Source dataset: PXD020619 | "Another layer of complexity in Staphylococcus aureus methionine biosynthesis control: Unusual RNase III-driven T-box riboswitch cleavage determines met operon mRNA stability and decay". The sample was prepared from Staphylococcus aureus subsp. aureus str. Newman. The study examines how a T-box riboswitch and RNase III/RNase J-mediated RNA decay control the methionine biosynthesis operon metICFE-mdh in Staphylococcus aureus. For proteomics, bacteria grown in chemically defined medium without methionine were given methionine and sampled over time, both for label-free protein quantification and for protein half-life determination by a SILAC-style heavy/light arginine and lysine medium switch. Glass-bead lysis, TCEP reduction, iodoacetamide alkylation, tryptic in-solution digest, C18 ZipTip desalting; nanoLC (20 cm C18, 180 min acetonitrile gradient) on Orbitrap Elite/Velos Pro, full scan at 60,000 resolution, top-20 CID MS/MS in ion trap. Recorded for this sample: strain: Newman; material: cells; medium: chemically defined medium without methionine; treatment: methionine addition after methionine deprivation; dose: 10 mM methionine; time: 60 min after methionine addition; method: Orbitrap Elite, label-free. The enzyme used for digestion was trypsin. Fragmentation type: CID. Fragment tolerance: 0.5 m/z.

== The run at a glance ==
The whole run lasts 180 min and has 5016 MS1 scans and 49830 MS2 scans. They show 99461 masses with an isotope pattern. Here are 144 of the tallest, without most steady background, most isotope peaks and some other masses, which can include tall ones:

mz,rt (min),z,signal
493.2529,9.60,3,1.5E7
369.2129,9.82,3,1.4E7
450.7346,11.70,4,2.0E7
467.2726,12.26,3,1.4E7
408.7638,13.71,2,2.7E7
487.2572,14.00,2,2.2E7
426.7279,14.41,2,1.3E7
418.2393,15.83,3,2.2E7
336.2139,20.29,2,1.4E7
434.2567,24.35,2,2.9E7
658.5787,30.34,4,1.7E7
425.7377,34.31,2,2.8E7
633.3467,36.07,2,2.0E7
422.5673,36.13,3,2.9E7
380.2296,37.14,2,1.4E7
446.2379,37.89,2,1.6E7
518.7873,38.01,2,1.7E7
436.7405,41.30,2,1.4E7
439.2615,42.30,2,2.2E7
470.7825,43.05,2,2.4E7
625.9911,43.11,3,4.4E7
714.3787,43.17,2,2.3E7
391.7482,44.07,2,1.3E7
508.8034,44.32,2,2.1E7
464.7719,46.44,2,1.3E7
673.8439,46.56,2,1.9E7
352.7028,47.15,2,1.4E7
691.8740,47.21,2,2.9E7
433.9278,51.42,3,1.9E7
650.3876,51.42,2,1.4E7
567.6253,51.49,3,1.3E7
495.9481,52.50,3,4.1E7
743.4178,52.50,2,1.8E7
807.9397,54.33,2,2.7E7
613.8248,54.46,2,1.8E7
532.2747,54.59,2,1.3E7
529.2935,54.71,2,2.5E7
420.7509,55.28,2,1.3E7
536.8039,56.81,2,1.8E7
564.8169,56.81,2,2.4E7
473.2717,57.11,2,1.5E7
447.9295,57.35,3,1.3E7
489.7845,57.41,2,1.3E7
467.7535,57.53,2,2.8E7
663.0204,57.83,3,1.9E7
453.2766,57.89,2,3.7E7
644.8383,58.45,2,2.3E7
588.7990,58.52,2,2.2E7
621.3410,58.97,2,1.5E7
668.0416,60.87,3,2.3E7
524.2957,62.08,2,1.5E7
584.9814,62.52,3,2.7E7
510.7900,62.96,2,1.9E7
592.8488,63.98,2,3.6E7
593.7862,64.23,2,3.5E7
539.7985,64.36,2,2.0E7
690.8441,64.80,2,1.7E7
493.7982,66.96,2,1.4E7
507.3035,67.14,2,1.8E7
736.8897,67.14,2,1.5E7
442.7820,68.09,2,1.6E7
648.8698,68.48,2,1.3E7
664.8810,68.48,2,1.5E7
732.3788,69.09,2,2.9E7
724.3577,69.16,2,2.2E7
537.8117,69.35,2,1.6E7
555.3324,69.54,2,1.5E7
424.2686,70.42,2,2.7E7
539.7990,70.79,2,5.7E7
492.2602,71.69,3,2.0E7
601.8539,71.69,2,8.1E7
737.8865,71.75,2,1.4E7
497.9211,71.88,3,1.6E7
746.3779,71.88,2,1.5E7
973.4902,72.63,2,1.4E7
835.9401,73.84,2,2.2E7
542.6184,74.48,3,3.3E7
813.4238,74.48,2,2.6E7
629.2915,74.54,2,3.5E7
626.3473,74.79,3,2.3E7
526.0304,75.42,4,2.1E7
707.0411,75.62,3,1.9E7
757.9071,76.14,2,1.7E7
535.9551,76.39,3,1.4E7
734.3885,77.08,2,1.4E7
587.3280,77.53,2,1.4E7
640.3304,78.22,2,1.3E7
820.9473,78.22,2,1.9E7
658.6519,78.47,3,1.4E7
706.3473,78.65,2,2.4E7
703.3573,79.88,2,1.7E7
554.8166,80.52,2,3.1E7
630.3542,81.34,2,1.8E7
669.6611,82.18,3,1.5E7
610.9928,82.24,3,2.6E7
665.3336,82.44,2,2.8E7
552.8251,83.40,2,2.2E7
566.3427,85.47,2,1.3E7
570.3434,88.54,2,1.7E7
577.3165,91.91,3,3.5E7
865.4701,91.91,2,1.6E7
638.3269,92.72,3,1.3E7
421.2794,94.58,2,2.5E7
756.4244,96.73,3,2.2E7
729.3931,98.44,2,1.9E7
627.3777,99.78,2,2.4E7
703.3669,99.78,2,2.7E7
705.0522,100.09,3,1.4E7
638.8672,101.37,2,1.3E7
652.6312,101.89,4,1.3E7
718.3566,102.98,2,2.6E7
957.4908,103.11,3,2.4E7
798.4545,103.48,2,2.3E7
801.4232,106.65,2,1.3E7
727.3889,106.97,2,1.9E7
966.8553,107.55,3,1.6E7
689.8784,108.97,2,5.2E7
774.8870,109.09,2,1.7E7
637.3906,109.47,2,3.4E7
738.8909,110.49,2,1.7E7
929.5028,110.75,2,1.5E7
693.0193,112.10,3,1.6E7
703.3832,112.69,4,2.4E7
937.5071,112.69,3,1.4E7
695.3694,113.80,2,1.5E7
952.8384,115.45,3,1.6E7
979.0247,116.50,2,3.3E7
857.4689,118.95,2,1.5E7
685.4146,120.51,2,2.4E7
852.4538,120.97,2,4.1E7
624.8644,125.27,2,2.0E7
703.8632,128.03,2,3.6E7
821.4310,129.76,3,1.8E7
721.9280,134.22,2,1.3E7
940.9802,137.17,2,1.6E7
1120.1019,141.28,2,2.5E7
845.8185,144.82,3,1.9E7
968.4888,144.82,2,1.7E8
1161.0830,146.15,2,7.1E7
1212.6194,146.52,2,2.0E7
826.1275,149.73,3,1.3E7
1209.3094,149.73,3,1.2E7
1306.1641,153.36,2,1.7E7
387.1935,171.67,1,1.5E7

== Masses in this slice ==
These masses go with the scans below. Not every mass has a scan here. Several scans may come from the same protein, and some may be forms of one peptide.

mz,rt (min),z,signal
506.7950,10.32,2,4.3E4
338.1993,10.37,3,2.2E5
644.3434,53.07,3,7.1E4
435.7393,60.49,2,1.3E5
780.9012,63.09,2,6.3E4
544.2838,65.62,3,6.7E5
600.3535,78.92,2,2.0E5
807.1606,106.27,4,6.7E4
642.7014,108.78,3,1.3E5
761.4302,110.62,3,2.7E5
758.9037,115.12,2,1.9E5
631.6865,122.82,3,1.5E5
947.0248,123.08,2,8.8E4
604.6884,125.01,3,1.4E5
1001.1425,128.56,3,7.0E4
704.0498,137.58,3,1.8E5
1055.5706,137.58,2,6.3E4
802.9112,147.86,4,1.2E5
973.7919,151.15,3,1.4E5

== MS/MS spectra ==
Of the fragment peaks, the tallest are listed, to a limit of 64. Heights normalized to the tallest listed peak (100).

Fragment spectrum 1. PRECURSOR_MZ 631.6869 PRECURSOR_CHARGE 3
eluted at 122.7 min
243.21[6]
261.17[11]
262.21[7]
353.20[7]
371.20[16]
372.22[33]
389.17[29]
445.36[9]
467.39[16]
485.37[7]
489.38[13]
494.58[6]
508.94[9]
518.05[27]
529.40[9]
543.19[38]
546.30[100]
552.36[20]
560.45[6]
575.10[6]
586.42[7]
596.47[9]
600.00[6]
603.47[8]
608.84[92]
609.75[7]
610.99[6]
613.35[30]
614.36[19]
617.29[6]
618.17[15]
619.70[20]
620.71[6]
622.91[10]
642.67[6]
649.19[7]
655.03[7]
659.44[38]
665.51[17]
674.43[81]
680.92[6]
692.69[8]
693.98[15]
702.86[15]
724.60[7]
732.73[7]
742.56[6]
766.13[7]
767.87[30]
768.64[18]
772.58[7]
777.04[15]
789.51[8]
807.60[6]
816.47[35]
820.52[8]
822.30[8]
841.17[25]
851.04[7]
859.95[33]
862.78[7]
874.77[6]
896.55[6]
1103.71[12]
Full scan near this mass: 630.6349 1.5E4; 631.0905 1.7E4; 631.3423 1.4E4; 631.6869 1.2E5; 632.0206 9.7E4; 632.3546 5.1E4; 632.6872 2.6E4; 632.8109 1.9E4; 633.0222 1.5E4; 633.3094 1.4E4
Matched peaks:
489.38 → y4
546.30 → y5
659.44 → y6
772.58 → y7
822.30 → y15++
820.52 → b7
467.39 → b8++
518.05 → b9++
618.17 → b11++
674.43 → b12++
702.86 → b13++
816.47 → b15++
859.95 → b16++
560.45 → b5-H2O
508.94 → b9-H2O++
1103.71 → b10-H2O
552.36 → b10-H2O++
608.84 → b11-H2O++
665.51 → b12-H2O++
693.98 → b13-H2O++
851.04 → b16-H2O++
Proposed peptide: HITEPLELTSLLGNISR [99%]

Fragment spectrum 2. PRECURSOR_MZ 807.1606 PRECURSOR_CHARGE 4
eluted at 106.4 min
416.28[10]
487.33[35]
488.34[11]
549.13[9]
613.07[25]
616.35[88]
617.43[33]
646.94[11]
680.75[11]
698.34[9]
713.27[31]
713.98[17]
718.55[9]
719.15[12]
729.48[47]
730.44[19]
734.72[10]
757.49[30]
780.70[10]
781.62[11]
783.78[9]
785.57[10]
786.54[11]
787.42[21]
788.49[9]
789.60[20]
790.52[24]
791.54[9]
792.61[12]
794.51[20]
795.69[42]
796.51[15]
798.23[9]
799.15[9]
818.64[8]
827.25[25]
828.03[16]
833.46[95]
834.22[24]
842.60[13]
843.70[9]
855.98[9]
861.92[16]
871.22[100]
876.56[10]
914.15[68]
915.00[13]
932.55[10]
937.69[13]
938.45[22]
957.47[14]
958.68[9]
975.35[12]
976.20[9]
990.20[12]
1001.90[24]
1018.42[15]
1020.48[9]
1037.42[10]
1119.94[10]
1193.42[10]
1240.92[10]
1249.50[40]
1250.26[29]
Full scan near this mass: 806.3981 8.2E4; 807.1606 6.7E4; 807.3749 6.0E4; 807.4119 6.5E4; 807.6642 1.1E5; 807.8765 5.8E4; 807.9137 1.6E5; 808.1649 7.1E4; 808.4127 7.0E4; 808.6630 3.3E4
Matched peaks:
416.28 → y3
487.33 → y4
616.35 → y5
729.48 → y6
842.60 → y7
957.47 → y8
1001.90 → y17++
613.07 → b10++
795.69 → b20+++
1249.50 → b21++
833.46 → b21+++
914.15 → b23+++
549.13 → y14+++ or b9++
871.22 → b22+++ or y15-NH3++
617.43 → y5 M+1
730.44 → y6 M+1
843.70 → y7 M+1
Proposed peptide: VC[+57.0215]LDHMKPDKPFIKDLTDDDLIEAIQR [99%]

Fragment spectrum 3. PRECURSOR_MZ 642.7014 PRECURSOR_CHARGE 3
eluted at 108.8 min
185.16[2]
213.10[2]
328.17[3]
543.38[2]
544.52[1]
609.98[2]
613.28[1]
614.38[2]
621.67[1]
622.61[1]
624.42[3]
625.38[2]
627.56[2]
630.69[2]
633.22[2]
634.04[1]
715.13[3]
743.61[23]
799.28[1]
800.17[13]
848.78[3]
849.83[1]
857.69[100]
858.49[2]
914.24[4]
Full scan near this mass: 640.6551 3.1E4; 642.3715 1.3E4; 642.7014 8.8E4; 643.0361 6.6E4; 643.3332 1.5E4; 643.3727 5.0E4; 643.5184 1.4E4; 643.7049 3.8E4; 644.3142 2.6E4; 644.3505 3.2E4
Matched peaks:
715.13 → y13++
743.61 → y14++
800.17 → y15++
857.69 → y16++
914.24 → y17++
328.17 → b3
Proposed peptide: VIDLGNNITIKDVEAAIK [90%]

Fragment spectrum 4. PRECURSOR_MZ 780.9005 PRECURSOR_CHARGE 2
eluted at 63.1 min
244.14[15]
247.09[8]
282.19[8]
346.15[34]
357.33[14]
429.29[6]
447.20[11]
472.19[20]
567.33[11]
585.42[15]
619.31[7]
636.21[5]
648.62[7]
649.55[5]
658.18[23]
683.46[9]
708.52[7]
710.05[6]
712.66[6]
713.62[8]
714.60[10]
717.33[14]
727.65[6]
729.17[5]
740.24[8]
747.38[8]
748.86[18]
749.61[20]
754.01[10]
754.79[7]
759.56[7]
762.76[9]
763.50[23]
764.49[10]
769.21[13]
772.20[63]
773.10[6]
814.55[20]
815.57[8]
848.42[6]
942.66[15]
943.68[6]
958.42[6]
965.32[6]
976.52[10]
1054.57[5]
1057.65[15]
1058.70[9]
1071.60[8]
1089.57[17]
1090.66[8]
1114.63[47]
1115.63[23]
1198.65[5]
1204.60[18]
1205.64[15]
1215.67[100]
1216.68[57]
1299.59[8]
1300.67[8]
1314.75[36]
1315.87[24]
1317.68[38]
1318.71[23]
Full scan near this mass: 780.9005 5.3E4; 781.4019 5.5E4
Matched peaks:
244.14 → y2
357.33 → y3
585.42 → y5
713.62 → y6
814.55 → y7
942.66 → y8
1057.65 → y9
1114.63 → y10
1215.67 → y11
1314.75 → y12
658.18 → y12++
247.09 → b2
346.15 → b3
447.20 → b4
619.31 → b6
747.38 → b7
848.42 → b8
976.52 → b9
1089.57 → b10
1204.60 → b11
1317.68 → b12
567.33 → y5-H2O
1198.65 → y11-NH3
429.29 → b4-H2O
958.42 → b9-H2O
1071.60 → b10-H2O
1299.59 → b12-H2O
472.19 → y4 or y8++
772.20 → p-H2O++
815.57 → y7 M+1
943.68 → y8 M+1
1058.70 → y9 M+1
1090.66 → b10 M+1
1115.63 → y10 M+1
1205.64 → b11 M+1
1216.68 → y11 M+1
1315.87 → y12 M+1
1318.71 → b12 M+1
Proposed peptide: M[+15.9949]VVTGDQTQIDLPK [99%]

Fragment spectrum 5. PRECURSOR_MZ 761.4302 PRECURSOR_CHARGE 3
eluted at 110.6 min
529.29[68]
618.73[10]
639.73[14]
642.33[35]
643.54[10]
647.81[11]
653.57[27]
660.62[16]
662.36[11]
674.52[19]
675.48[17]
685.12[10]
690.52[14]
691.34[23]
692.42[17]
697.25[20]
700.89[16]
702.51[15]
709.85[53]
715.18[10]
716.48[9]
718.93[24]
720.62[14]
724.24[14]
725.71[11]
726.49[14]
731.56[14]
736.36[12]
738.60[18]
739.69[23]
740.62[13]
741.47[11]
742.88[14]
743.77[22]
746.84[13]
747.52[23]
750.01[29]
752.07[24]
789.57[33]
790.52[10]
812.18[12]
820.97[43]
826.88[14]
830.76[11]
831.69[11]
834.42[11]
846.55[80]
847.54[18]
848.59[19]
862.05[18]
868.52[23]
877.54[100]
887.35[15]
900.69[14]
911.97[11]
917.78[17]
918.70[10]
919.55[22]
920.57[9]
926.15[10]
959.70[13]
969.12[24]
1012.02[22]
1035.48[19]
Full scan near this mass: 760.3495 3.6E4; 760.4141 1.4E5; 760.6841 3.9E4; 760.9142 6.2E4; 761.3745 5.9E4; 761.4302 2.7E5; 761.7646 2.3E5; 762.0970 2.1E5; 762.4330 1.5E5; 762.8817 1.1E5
Matched peaks:
529.29 → y5
642.33 → y6
789.57 → y7
846.55 → y8
959.70 → y9
718.93 → b14++
747.52 → b15++
820.97 → b16++
877.54 → b17++
926.15 → b18++
662.36 → b13++ or b6-H2O
790.52 → y7 M+1
847.54 → y8 M+1
Proposed peptide: IVLTRPAVEAGESLGFLPGDLK [90%]

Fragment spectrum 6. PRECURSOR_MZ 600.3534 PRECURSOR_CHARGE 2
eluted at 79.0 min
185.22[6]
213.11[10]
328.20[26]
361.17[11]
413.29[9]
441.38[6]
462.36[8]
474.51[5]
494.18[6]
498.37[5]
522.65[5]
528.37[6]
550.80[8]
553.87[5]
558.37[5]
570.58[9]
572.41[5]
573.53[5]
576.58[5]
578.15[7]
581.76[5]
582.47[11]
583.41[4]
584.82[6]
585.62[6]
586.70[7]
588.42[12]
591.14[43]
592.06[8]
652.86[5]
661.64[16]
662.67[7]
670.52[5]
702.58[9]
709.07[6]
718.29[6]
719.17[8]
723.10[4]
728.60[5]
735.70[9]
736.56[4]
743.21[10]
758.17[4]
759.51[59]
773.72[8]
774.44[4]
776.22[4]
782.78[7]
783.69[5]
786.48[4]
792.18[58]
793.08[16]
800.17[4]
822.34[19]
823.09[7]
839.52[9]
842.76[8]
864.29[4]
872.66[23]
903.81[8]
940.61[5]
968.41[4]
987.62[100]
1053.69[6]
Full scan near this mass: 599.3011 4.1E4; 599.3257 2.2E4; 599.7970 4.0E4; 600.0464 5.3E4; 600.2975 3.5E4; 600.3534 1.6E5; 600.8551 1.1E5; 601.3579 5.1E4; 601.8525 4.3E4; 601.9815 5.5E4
Matched peaks:
361.17 → y3
474.51 → y4
588.42 → y5
702.58 → y6
759.51 → y7
872.66 → y8
987.62 → y9
550.80 → y10++
213.11 → b2
328.20 → b3
441.38 → b4
498.37 → b5
839.52 → b8
940.61 → b9
1053.69 → b10
185.22 → a2
413.29 → a4
591.14 → p-H2O++
Proposed peptide: VIDLGNNITIK [99%]

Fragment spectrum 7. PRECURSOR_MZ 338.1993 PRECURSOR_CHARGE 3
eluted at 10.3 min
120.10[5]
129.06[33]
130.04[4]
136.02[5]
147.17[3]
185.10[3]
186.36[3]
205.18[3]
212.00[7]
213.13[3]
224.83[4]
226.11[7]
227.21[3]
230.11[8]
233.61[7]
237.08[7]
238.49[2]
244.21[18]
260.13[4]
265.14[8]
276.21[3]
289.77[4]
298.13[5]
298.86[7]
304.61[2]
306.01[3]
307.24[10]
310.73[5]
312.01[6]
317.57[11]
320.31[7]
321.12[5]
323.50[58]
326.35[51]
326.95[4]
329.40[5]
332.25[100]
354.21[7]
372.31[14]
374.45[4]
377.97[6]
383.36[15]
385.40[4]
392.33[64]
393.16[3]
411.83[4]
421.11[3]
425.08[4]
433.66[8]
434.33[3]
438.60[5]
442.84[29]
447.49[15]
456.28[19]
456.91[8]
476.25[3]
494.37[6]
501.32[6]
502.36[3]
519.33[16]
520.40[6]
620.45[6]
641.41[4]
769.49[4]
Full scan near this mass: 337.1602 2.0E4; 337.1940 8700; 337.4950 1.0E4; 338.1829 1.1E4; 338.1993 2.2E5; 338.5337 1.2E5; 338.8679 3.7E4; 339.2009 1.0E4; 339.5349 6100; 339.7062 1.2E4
Matched peaks:
147.17 → y1
244.21 → y2
372.31 → y3
519.33 → y4
620.45 → y5
310.73 → y5++
392.33 → y6++
456.28 → y7++
230.11 → b2
494.37 → b4
641.41 → b5
769.49 → b6
129.06 → y1-H2O
383.36 → y6-H2O++
447.49 → y7-H2O++
332.25 → p-H2O+++
120.10 → imm(F)
136.02 → imm(Y)
520.40 → y4 M+1
Proposed peptide: TKYTFKPK [99%]

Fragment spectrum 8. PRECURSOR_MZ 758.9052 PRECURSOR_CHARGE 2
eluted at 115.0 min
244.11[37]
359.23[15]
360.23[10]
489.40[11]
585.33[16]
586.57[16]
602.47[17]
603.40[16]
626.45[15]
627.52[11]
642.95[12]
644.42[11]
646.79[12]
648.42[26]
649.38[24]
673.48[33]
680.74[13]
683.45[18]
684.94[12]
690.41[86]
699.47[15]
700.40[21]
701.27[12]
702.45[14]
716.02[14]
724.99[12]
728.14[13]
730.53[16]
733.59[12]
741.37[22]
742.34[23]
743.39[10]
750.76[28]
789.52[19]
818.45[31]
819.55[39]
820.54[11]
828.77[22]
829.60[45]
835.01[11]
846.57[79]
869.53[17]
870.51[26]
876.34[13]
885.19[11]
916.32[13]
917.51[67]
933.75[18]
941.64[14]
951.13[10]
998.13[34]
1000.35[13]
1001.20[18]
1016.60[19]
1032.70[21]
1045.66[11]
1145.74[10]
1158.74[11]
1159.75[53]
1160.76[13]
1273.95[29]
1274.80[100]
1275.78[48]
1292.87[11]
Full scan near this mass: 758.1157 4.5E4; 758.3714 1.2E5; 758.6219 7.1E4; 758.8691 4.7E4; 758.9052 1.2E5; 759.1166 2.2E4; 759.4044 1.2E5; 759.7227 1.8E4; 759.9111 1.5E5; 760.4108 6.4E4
Matched peaks:
244.11 → y2
359.23 → y3
585.33 → y5
699.47 → y6
869.53 → y8
648.42 → b6
818.45 → b8
1045.66 → b10
1158.74 → b11
Proposed peptide: SFKDAVGLNLLDPQ [90%]

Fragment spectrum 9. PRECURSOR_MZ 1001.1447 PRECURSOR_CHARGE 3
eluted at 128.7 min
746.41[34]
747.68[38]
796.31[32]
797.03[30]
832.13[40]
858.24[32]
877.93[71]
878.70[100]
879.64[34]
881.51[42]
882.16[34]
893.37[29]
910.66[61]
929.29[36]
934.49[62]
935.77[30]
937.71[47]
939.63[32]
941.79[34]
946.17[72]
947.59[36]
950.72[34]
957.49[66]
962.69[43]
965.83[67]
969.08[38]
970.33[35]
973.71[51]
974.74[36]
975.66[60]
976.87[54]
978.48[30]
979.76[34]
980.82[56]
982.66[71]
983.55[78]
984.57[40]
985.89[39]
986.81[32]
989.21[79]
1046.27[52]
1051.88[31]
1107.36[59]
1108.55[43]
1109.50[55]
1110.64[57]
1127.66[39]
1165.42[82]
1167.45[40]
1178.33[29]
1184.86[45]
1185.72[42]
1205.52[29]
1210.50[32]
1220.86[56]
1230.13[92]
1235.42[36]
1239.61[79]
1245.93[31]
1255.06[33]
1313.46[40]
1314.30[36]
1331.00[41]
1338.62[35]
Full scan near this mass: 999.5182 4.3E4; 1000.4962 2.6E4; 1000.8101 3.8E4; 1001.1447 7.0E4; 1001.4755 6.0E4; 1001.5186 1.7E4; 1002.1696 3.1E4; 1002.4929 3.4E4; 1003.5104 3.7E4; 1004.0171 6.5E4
Matched peaks: -
Proposed peptide: not identified

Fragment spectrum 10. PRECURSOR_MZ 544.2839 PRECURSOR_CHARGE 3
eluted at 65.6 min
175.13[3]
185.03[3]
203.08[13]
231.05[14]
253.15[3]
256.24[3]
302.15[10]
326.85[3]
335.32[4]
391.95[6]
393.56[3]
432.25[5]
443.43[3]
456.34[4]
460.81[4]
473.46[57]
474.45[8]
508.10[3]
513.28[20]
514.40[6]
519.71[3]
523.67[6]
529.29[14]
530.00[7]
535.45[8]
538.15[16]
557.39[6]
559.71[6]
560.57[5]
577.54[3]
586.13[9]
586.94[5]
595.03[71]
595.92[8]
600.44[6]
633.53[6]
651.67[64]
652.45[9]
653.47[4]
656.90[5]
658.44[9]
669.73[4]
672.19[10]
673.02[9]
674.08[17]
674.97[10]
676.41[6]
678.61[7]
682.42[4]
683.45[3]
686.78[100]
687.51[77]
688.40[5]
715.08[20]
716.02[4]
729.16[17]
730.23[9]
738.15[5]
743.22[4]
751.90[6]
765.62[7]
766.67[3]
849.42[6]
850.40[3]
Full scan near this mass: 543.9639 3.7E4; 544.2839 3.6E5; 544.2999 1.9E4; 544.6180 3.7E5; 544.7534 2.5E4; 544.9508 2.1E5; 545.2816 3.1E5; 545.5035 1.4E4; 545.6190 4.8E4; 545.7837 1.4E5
Matched peaks:
175.13 → y1
513.28 → y4
391.95 → y6++
473.46 → y7++
538.15 → y8++
595.03 → y9++
651.67 → y10++
686.78 → y11++
849.42 → b7
672.19 → b11++
729.16 → b12++
231.05 → a2
302.15 → a3
514.40 → y4 M+1
850.40 → b7 M+1
Proposed peptide: M[+15.9949]E[-18.0106]ALNEYIRPQLR [85%]

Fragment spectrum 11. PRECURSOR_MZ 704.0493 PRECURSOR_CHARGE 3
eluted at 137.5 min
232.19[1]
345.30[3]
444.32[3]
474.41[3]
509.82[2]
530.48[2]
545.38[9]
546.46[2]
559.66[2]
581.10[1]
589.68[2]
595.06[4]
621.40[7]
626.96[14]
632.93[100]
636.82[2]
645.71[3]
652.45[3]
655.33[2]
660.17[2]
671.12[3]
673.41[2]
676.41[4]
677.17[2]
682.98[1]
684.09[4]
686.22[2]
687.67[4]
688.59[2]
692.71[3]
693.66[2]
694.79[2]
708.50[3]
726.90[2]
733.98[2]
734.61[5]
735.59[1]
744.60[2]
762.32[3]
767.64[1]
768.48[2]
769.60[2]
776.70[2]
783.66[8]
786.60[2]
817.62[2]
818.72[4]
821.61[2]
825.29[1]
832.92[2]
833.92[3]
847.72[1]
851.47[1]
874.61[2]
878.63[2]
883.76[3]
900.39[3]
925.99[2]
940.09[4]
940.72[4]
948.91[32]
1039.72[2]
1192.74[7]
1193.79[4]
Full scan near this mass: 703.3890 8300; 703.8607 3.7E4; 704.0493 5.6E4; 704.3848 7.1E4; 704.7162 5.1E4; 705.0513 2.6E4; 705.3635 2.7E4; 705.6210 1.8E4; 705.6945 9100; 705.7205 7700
Matched peaks:
345.30 → y3
444.32 → y4
545.38 → y5
708.50 → y6
684.09 → y12++
818.72 → y14++
948.91 → y16++
632.93 → y16+++
783.66 → b13++
833.92 → b14++
883.76 → b15++
546.46 → y5 M+1
Proposed peptide: VDPYLRPLYDGLYTVLGR [99%]

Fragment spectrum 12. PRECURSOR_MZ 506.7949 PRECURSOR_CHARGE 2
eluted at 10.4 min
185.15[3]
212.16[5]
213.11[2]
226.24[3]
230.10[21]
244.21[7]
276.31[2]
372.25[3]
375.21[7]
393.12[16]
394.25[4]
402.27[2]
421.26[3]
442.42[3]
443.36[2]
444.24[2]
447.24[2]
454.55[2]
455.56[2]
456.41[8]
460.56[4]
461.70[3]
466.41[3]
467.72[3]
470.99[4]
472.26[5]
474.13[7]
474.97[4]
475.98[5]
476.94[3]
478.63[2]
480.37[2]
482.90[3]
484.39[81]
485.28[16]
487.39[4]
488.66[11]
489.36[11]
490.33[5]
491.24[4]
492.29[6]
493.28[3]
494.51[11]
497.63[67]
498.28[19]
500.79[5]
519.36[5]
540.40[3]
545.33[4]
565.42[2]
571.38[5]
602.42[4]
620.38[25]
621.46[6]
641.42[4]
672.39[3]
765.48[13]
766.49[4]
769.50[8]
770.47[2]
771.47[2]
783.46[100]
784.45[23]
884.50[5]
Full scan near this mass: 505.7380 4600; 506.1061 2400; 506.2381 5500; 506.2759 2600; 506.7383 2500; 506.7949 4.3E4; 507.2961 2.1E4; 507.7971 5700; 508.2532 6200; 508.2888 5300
The same neutral mass as scan 7, at another charge and at about the same time. Recurring here: that scan's b2, b5, b6, y2, y3, y4, y5 and y7++.
Matched peaks:
244.21 → y2
372.25 → y3
519.36 → y4
620.38 → y5
783.46 → y6
456.41 → y7++
230.10 → b2
393.12 → b3
641.42 → b5
769.50 → b6
602.42 → y5-H2O
765.48 → y6-H2O
212.16 → b2-H2O
375.21 → b3-H2O
497.63 → p-H2O++
394.25 → b3 M+1
621.46 → y5 M+1
770.47 → b6 M+1
784.45 → y6 M+1
Proposed peptide: TKYTFKPK [99%]

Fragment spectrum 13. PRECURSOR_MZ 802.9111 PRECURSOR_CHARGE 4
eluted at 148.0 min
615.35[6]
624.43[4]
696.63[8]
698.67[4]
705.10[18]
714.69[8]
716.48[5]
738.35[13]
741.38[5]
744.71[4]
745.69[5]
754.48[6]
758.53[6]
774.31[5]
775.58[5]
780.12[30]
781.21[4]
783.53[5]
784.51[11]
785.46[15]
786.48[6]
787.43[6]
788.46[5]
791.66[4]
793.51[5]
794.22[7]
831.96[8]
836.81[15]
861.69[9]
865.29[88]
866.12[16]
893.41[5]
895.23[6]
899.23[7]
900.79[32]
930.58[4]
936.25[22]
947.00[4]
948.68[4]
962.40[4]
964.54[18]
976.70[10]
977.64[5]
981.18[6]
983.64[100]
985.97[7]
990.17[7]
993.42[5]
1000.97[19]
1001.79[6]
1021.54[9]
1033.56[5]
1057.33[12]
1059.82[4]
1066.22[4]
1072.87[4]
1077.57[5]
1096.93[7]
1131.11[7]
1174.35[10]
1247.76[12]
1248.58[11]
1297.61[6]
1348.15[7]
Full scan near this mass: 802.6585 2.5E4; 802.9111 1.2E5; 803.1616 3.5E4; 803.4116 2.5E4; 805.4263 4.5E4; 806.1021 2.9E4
Matched peaks: -
Proposed peptide: none found

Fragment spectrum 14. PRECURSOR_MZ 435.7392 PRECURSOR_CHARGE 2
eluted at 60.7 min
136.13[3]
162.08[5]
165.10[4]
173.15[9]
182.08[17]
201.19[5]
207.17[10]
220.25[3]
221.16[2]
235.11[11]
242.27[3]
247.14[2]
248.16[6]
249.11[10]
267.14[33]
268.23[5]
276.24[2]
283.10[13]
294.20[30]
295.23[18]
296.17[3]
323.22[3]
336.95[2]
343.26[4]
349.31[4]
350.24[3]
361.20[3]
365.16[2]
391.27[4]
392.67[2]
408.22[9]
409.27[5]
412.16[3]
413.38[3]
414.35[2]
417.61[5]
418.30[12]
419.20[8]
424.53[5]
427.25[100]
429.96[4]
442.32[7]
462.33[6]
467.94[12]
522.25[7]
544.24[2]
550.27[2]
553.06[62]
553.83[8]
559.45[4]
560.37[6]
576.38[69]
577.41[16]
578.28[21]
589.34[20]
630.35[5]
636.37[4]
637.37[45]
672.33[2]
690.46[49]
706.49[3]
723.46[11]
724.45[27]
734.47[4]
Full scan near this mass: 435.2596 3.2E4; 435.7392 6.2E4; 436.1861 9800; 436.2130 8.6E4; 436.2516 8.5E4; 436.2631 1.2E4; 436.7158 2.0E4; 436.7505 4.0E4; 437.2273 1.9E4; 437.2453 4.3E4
Matched peaks:
248.16 → y2
349.31 → y3
462.33 → y4
576.38 → y5
723.46 → y6
522.25 → b4
724.45 → b6
559.45 → y5-NH3
391.27 → b3-H2O
267.14 → a2
577.41 → y5 M+1
Proposed peptide: FFNLTTK [99%]

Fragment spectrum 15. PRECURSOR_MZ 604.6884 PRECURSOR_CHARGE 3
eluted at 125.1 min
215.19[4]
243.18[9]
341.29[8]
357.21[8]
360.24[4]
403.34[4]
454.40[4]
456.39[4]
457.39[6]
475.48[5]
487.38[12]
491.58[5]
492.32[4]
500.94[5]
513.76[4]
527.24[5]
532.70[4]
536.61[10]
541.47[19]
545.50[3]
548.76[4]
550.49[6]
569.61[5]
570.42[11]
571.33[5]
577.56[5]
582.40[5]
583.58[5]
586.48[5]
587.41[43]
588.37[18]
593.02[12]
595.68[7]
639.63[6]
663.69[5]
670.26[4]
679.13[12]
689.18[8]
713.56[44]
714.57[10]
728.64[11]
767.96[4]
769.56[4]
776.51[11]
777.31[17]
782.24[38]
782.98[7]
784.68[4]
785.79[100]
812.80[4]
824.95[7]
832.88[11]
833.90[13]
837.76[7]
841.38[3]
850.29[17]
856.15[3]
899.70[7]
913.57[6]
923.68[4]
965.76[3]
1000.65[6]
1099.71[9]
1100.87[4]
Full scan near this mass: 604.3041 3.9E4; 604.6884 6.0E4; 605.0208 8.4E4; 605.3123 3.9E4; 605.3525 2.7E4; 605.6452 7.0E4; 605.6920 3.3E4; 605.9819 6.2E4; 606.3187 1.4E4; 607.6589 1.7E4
Matched peaks:
487.38 → y4
713.56 → y6
899.70 → y8
679.13 → y12++
728.64 → y13++
785.79 → y14++
850.29 → y15++
243.18 → b2
456.39 → b4
913.57 → b8
457.39 → b8++
1000.65 → b9
500.94 → b9++
777.31 → b14++
833.90 → b15++
776.51 → y14-H2O++
215.19 → a2
541.47 → b10-H2O++ or y10-H2O++
1099.71 → y10 or b10
714.57 → y6 M+1
Proposed peptide: IENVEKAESVLINLLK [99%]

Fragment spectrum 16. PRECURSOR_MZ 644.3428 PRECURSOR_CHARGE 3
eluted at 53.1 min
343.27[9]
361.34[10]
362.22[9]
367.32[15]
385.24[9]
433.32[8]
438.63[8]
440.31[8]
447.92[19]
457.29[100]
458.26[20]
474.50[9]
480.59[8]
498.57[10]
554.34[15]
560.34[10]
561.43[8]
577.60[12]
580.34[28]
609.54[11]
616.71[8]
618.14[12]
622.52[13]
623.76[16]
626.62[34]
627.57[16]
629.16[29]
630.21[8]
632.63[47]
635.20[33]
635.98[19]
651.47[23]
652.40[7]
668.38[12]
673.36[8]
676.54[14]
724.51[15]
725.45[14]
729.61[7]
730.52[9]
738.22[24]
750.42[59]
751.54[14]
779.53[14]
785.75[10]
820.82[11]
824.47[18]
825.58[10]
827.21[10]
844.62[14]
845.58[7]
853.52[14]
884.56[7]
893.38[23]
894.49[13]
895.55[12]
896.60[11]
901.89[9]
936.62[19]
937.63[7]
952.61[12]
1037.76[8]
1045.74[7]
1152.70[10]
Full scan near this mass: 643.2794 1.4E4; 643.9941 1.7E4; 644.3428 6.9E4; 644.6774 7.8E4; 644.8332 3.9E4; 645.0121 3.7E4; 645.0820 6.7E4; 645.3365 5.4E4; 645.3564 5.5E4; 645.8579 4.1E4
Matched peaks:
362.22 → y3
433.32 → y4
580.34 → y5
750.42 → y7
936.62 → y8
1037.76 → y9
1152.70 → y10
738.22 → y13++
844.62 → y15++
343.27 → b3
457.29 → b4
554.34 → b5
779.53 → b7
447.92 → b8++
498.57 → b9++
676.54 → b12++
440.31 → b4-NH3
651.47 → y6 or b6
458.26 → b4 M+1
751.54 → y7 M+1
937.63 → y8 M+1
Proposed peptide: RSVNPPKDTWVAFATNK [99%]

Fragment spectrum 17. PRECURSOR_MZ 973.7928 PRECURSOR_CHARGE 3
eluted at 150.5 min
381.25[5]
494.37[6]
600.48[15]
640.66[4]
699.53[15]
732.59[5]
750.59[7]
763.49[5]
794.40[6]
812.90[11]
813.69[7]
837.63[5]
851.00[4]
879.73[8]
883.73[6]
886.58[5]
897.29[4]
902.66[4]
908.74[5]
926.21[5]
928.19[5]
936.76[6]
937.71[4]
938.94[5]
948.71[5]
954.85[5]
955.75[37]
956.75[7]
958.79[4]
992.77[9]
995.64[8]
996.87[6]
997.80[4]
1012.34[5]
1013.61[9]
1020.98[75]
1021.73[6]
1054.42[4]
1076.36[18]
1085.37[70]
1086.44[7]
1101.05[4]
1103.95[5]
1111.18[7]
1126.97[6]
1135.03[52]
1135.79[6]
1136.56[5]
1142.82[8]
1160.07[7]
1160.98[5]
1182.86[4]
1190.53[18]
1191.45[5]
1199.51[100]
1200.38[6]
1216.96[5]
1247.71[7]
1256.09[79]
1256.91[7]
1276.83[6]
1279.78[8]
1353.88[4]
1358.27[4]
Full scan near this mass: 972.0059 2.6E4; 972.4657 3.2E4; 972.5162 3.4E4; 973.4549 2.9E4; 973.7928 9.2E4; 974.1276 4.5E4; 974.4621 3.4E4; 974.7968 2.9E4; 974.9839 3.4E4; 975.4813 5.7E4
Matched peaks: -
Proposed peptide: no confident match

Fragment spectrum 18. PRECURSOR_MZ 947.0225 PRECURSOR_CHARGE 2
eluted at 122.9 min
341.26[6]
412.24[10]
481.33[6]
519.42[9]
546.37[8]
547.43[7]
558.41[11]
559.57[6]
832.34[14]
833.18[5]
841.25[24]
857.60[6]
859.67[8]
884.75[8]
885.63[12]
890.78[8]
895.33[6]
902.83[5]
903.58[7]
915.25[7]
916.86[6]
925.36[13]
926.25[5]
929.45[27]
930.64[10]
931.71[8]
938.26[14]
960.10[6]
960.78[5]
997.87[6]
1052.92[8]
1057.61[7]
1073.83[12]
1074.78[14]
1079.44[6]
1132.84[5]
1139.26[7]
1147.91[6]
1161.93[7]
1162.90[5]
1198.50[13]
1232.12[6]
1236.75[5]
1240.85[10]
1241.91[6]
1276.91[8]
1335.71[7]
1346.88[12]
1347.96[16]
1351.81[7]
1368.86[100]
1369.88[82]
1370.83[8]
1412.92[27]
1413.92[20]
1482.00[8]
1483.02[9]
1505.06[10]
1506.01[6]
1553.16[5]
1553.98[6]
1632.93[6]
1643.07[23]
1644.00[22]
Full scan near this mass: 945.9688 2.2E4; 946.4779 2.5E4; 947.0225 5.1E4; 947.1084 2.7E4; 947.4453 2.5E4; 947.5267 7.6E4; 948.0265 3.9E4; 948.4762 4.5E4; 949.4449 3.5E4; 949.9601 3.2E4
Matched peaks:
546.37 → y5
859.67 → y8
960.78 → y9
1073.83 → y10
1412.92 → y13
1643.07 → y15
481.33 → b4
1347.96 → b12
938.26 → p-H2O++
1413.92 → y13 M+1
1644.00 → y15 M+1
Proposed peptide: HITEPLELTSLLGNISR [90%]

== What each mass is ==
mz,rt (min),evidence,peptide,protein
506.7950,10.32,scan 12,TKYTFKPK,NWMN_0972 (or a close relative)
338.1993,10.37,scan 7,TKYTFKPK,NWMN_0972 (or a close relative)
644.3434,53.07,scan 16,RSVNPPKDTWVAFATNK,NWMN_0972
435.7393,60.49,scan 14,FFNLTTK,Uncharacterized protein (A0A0H3KEZ6)
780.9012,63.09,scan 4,M[+15.9949]VVTGDQTQIDLPK,phoH
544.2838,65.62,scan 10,M[+15.9949]E[-18.0106]ALNEYIRPQLR,NWMN_0972
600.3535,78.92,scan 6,VIDLGNNITIK,phoH
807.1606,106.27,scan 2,VC[+57.0215]LDHMKPDKPFIKDLTDDDLIEAIQR,NWMN_0972
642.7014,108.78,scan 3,VIDLGNNITIKDVEAAIK,phoH
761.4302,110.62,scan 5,IVLTRPAVEAGESLGFLPGDLK,phoH
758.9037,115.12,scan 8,SFKDAVGLNLLDPQ,Uncharacterized protein (A0A0H3KEZ6)
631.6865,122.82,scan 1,HITEPLELTSLLGNISR,Uncharacterized protein (A0A0H3KEZ6)
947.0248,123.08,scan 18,HITEPLELTSLLGNISR,Uncharacterized protein (A0A0H3KEZ6)
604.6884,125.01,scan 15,IENVEKAESVLINLLK,phoH
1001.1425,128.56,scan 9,no label,-
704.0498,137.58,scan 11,VDPYLRPLYDGLYTVLGR,phoH
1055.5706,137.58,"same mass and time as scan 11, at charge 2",VDPYLRPLYDGLYTVLGR,phoH
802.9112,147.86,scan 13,no label,-
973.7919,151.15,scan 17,no label,-

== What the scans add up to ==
- Scans 1, 8, 14 and 18: 3 peptides of Uncharacterized protein (NWMN_0663, A0A0H3KEZ6). These scans cover residues 51-57, 63-79 and 127-140 of its 140 residues.
- Scans 2, 7, 10, 12 and 16: 4 peptides of UPF0637 protein NWMN_0972 (NWMN_0972, A6QFW2). These scans cover residues 2-9, 23-35, 63-79 and 133-159 of its 204 residues. 1 of the peptides could also come from a close relative.
- Scans 3, 4, 5, 6, 11 and 15: 6 peptides of PhoH-like protein (phoH, A0A0H3KCZ9). These scans cover residues 49-82, 159-180, 183-200 and 256-269 of its 315 residues.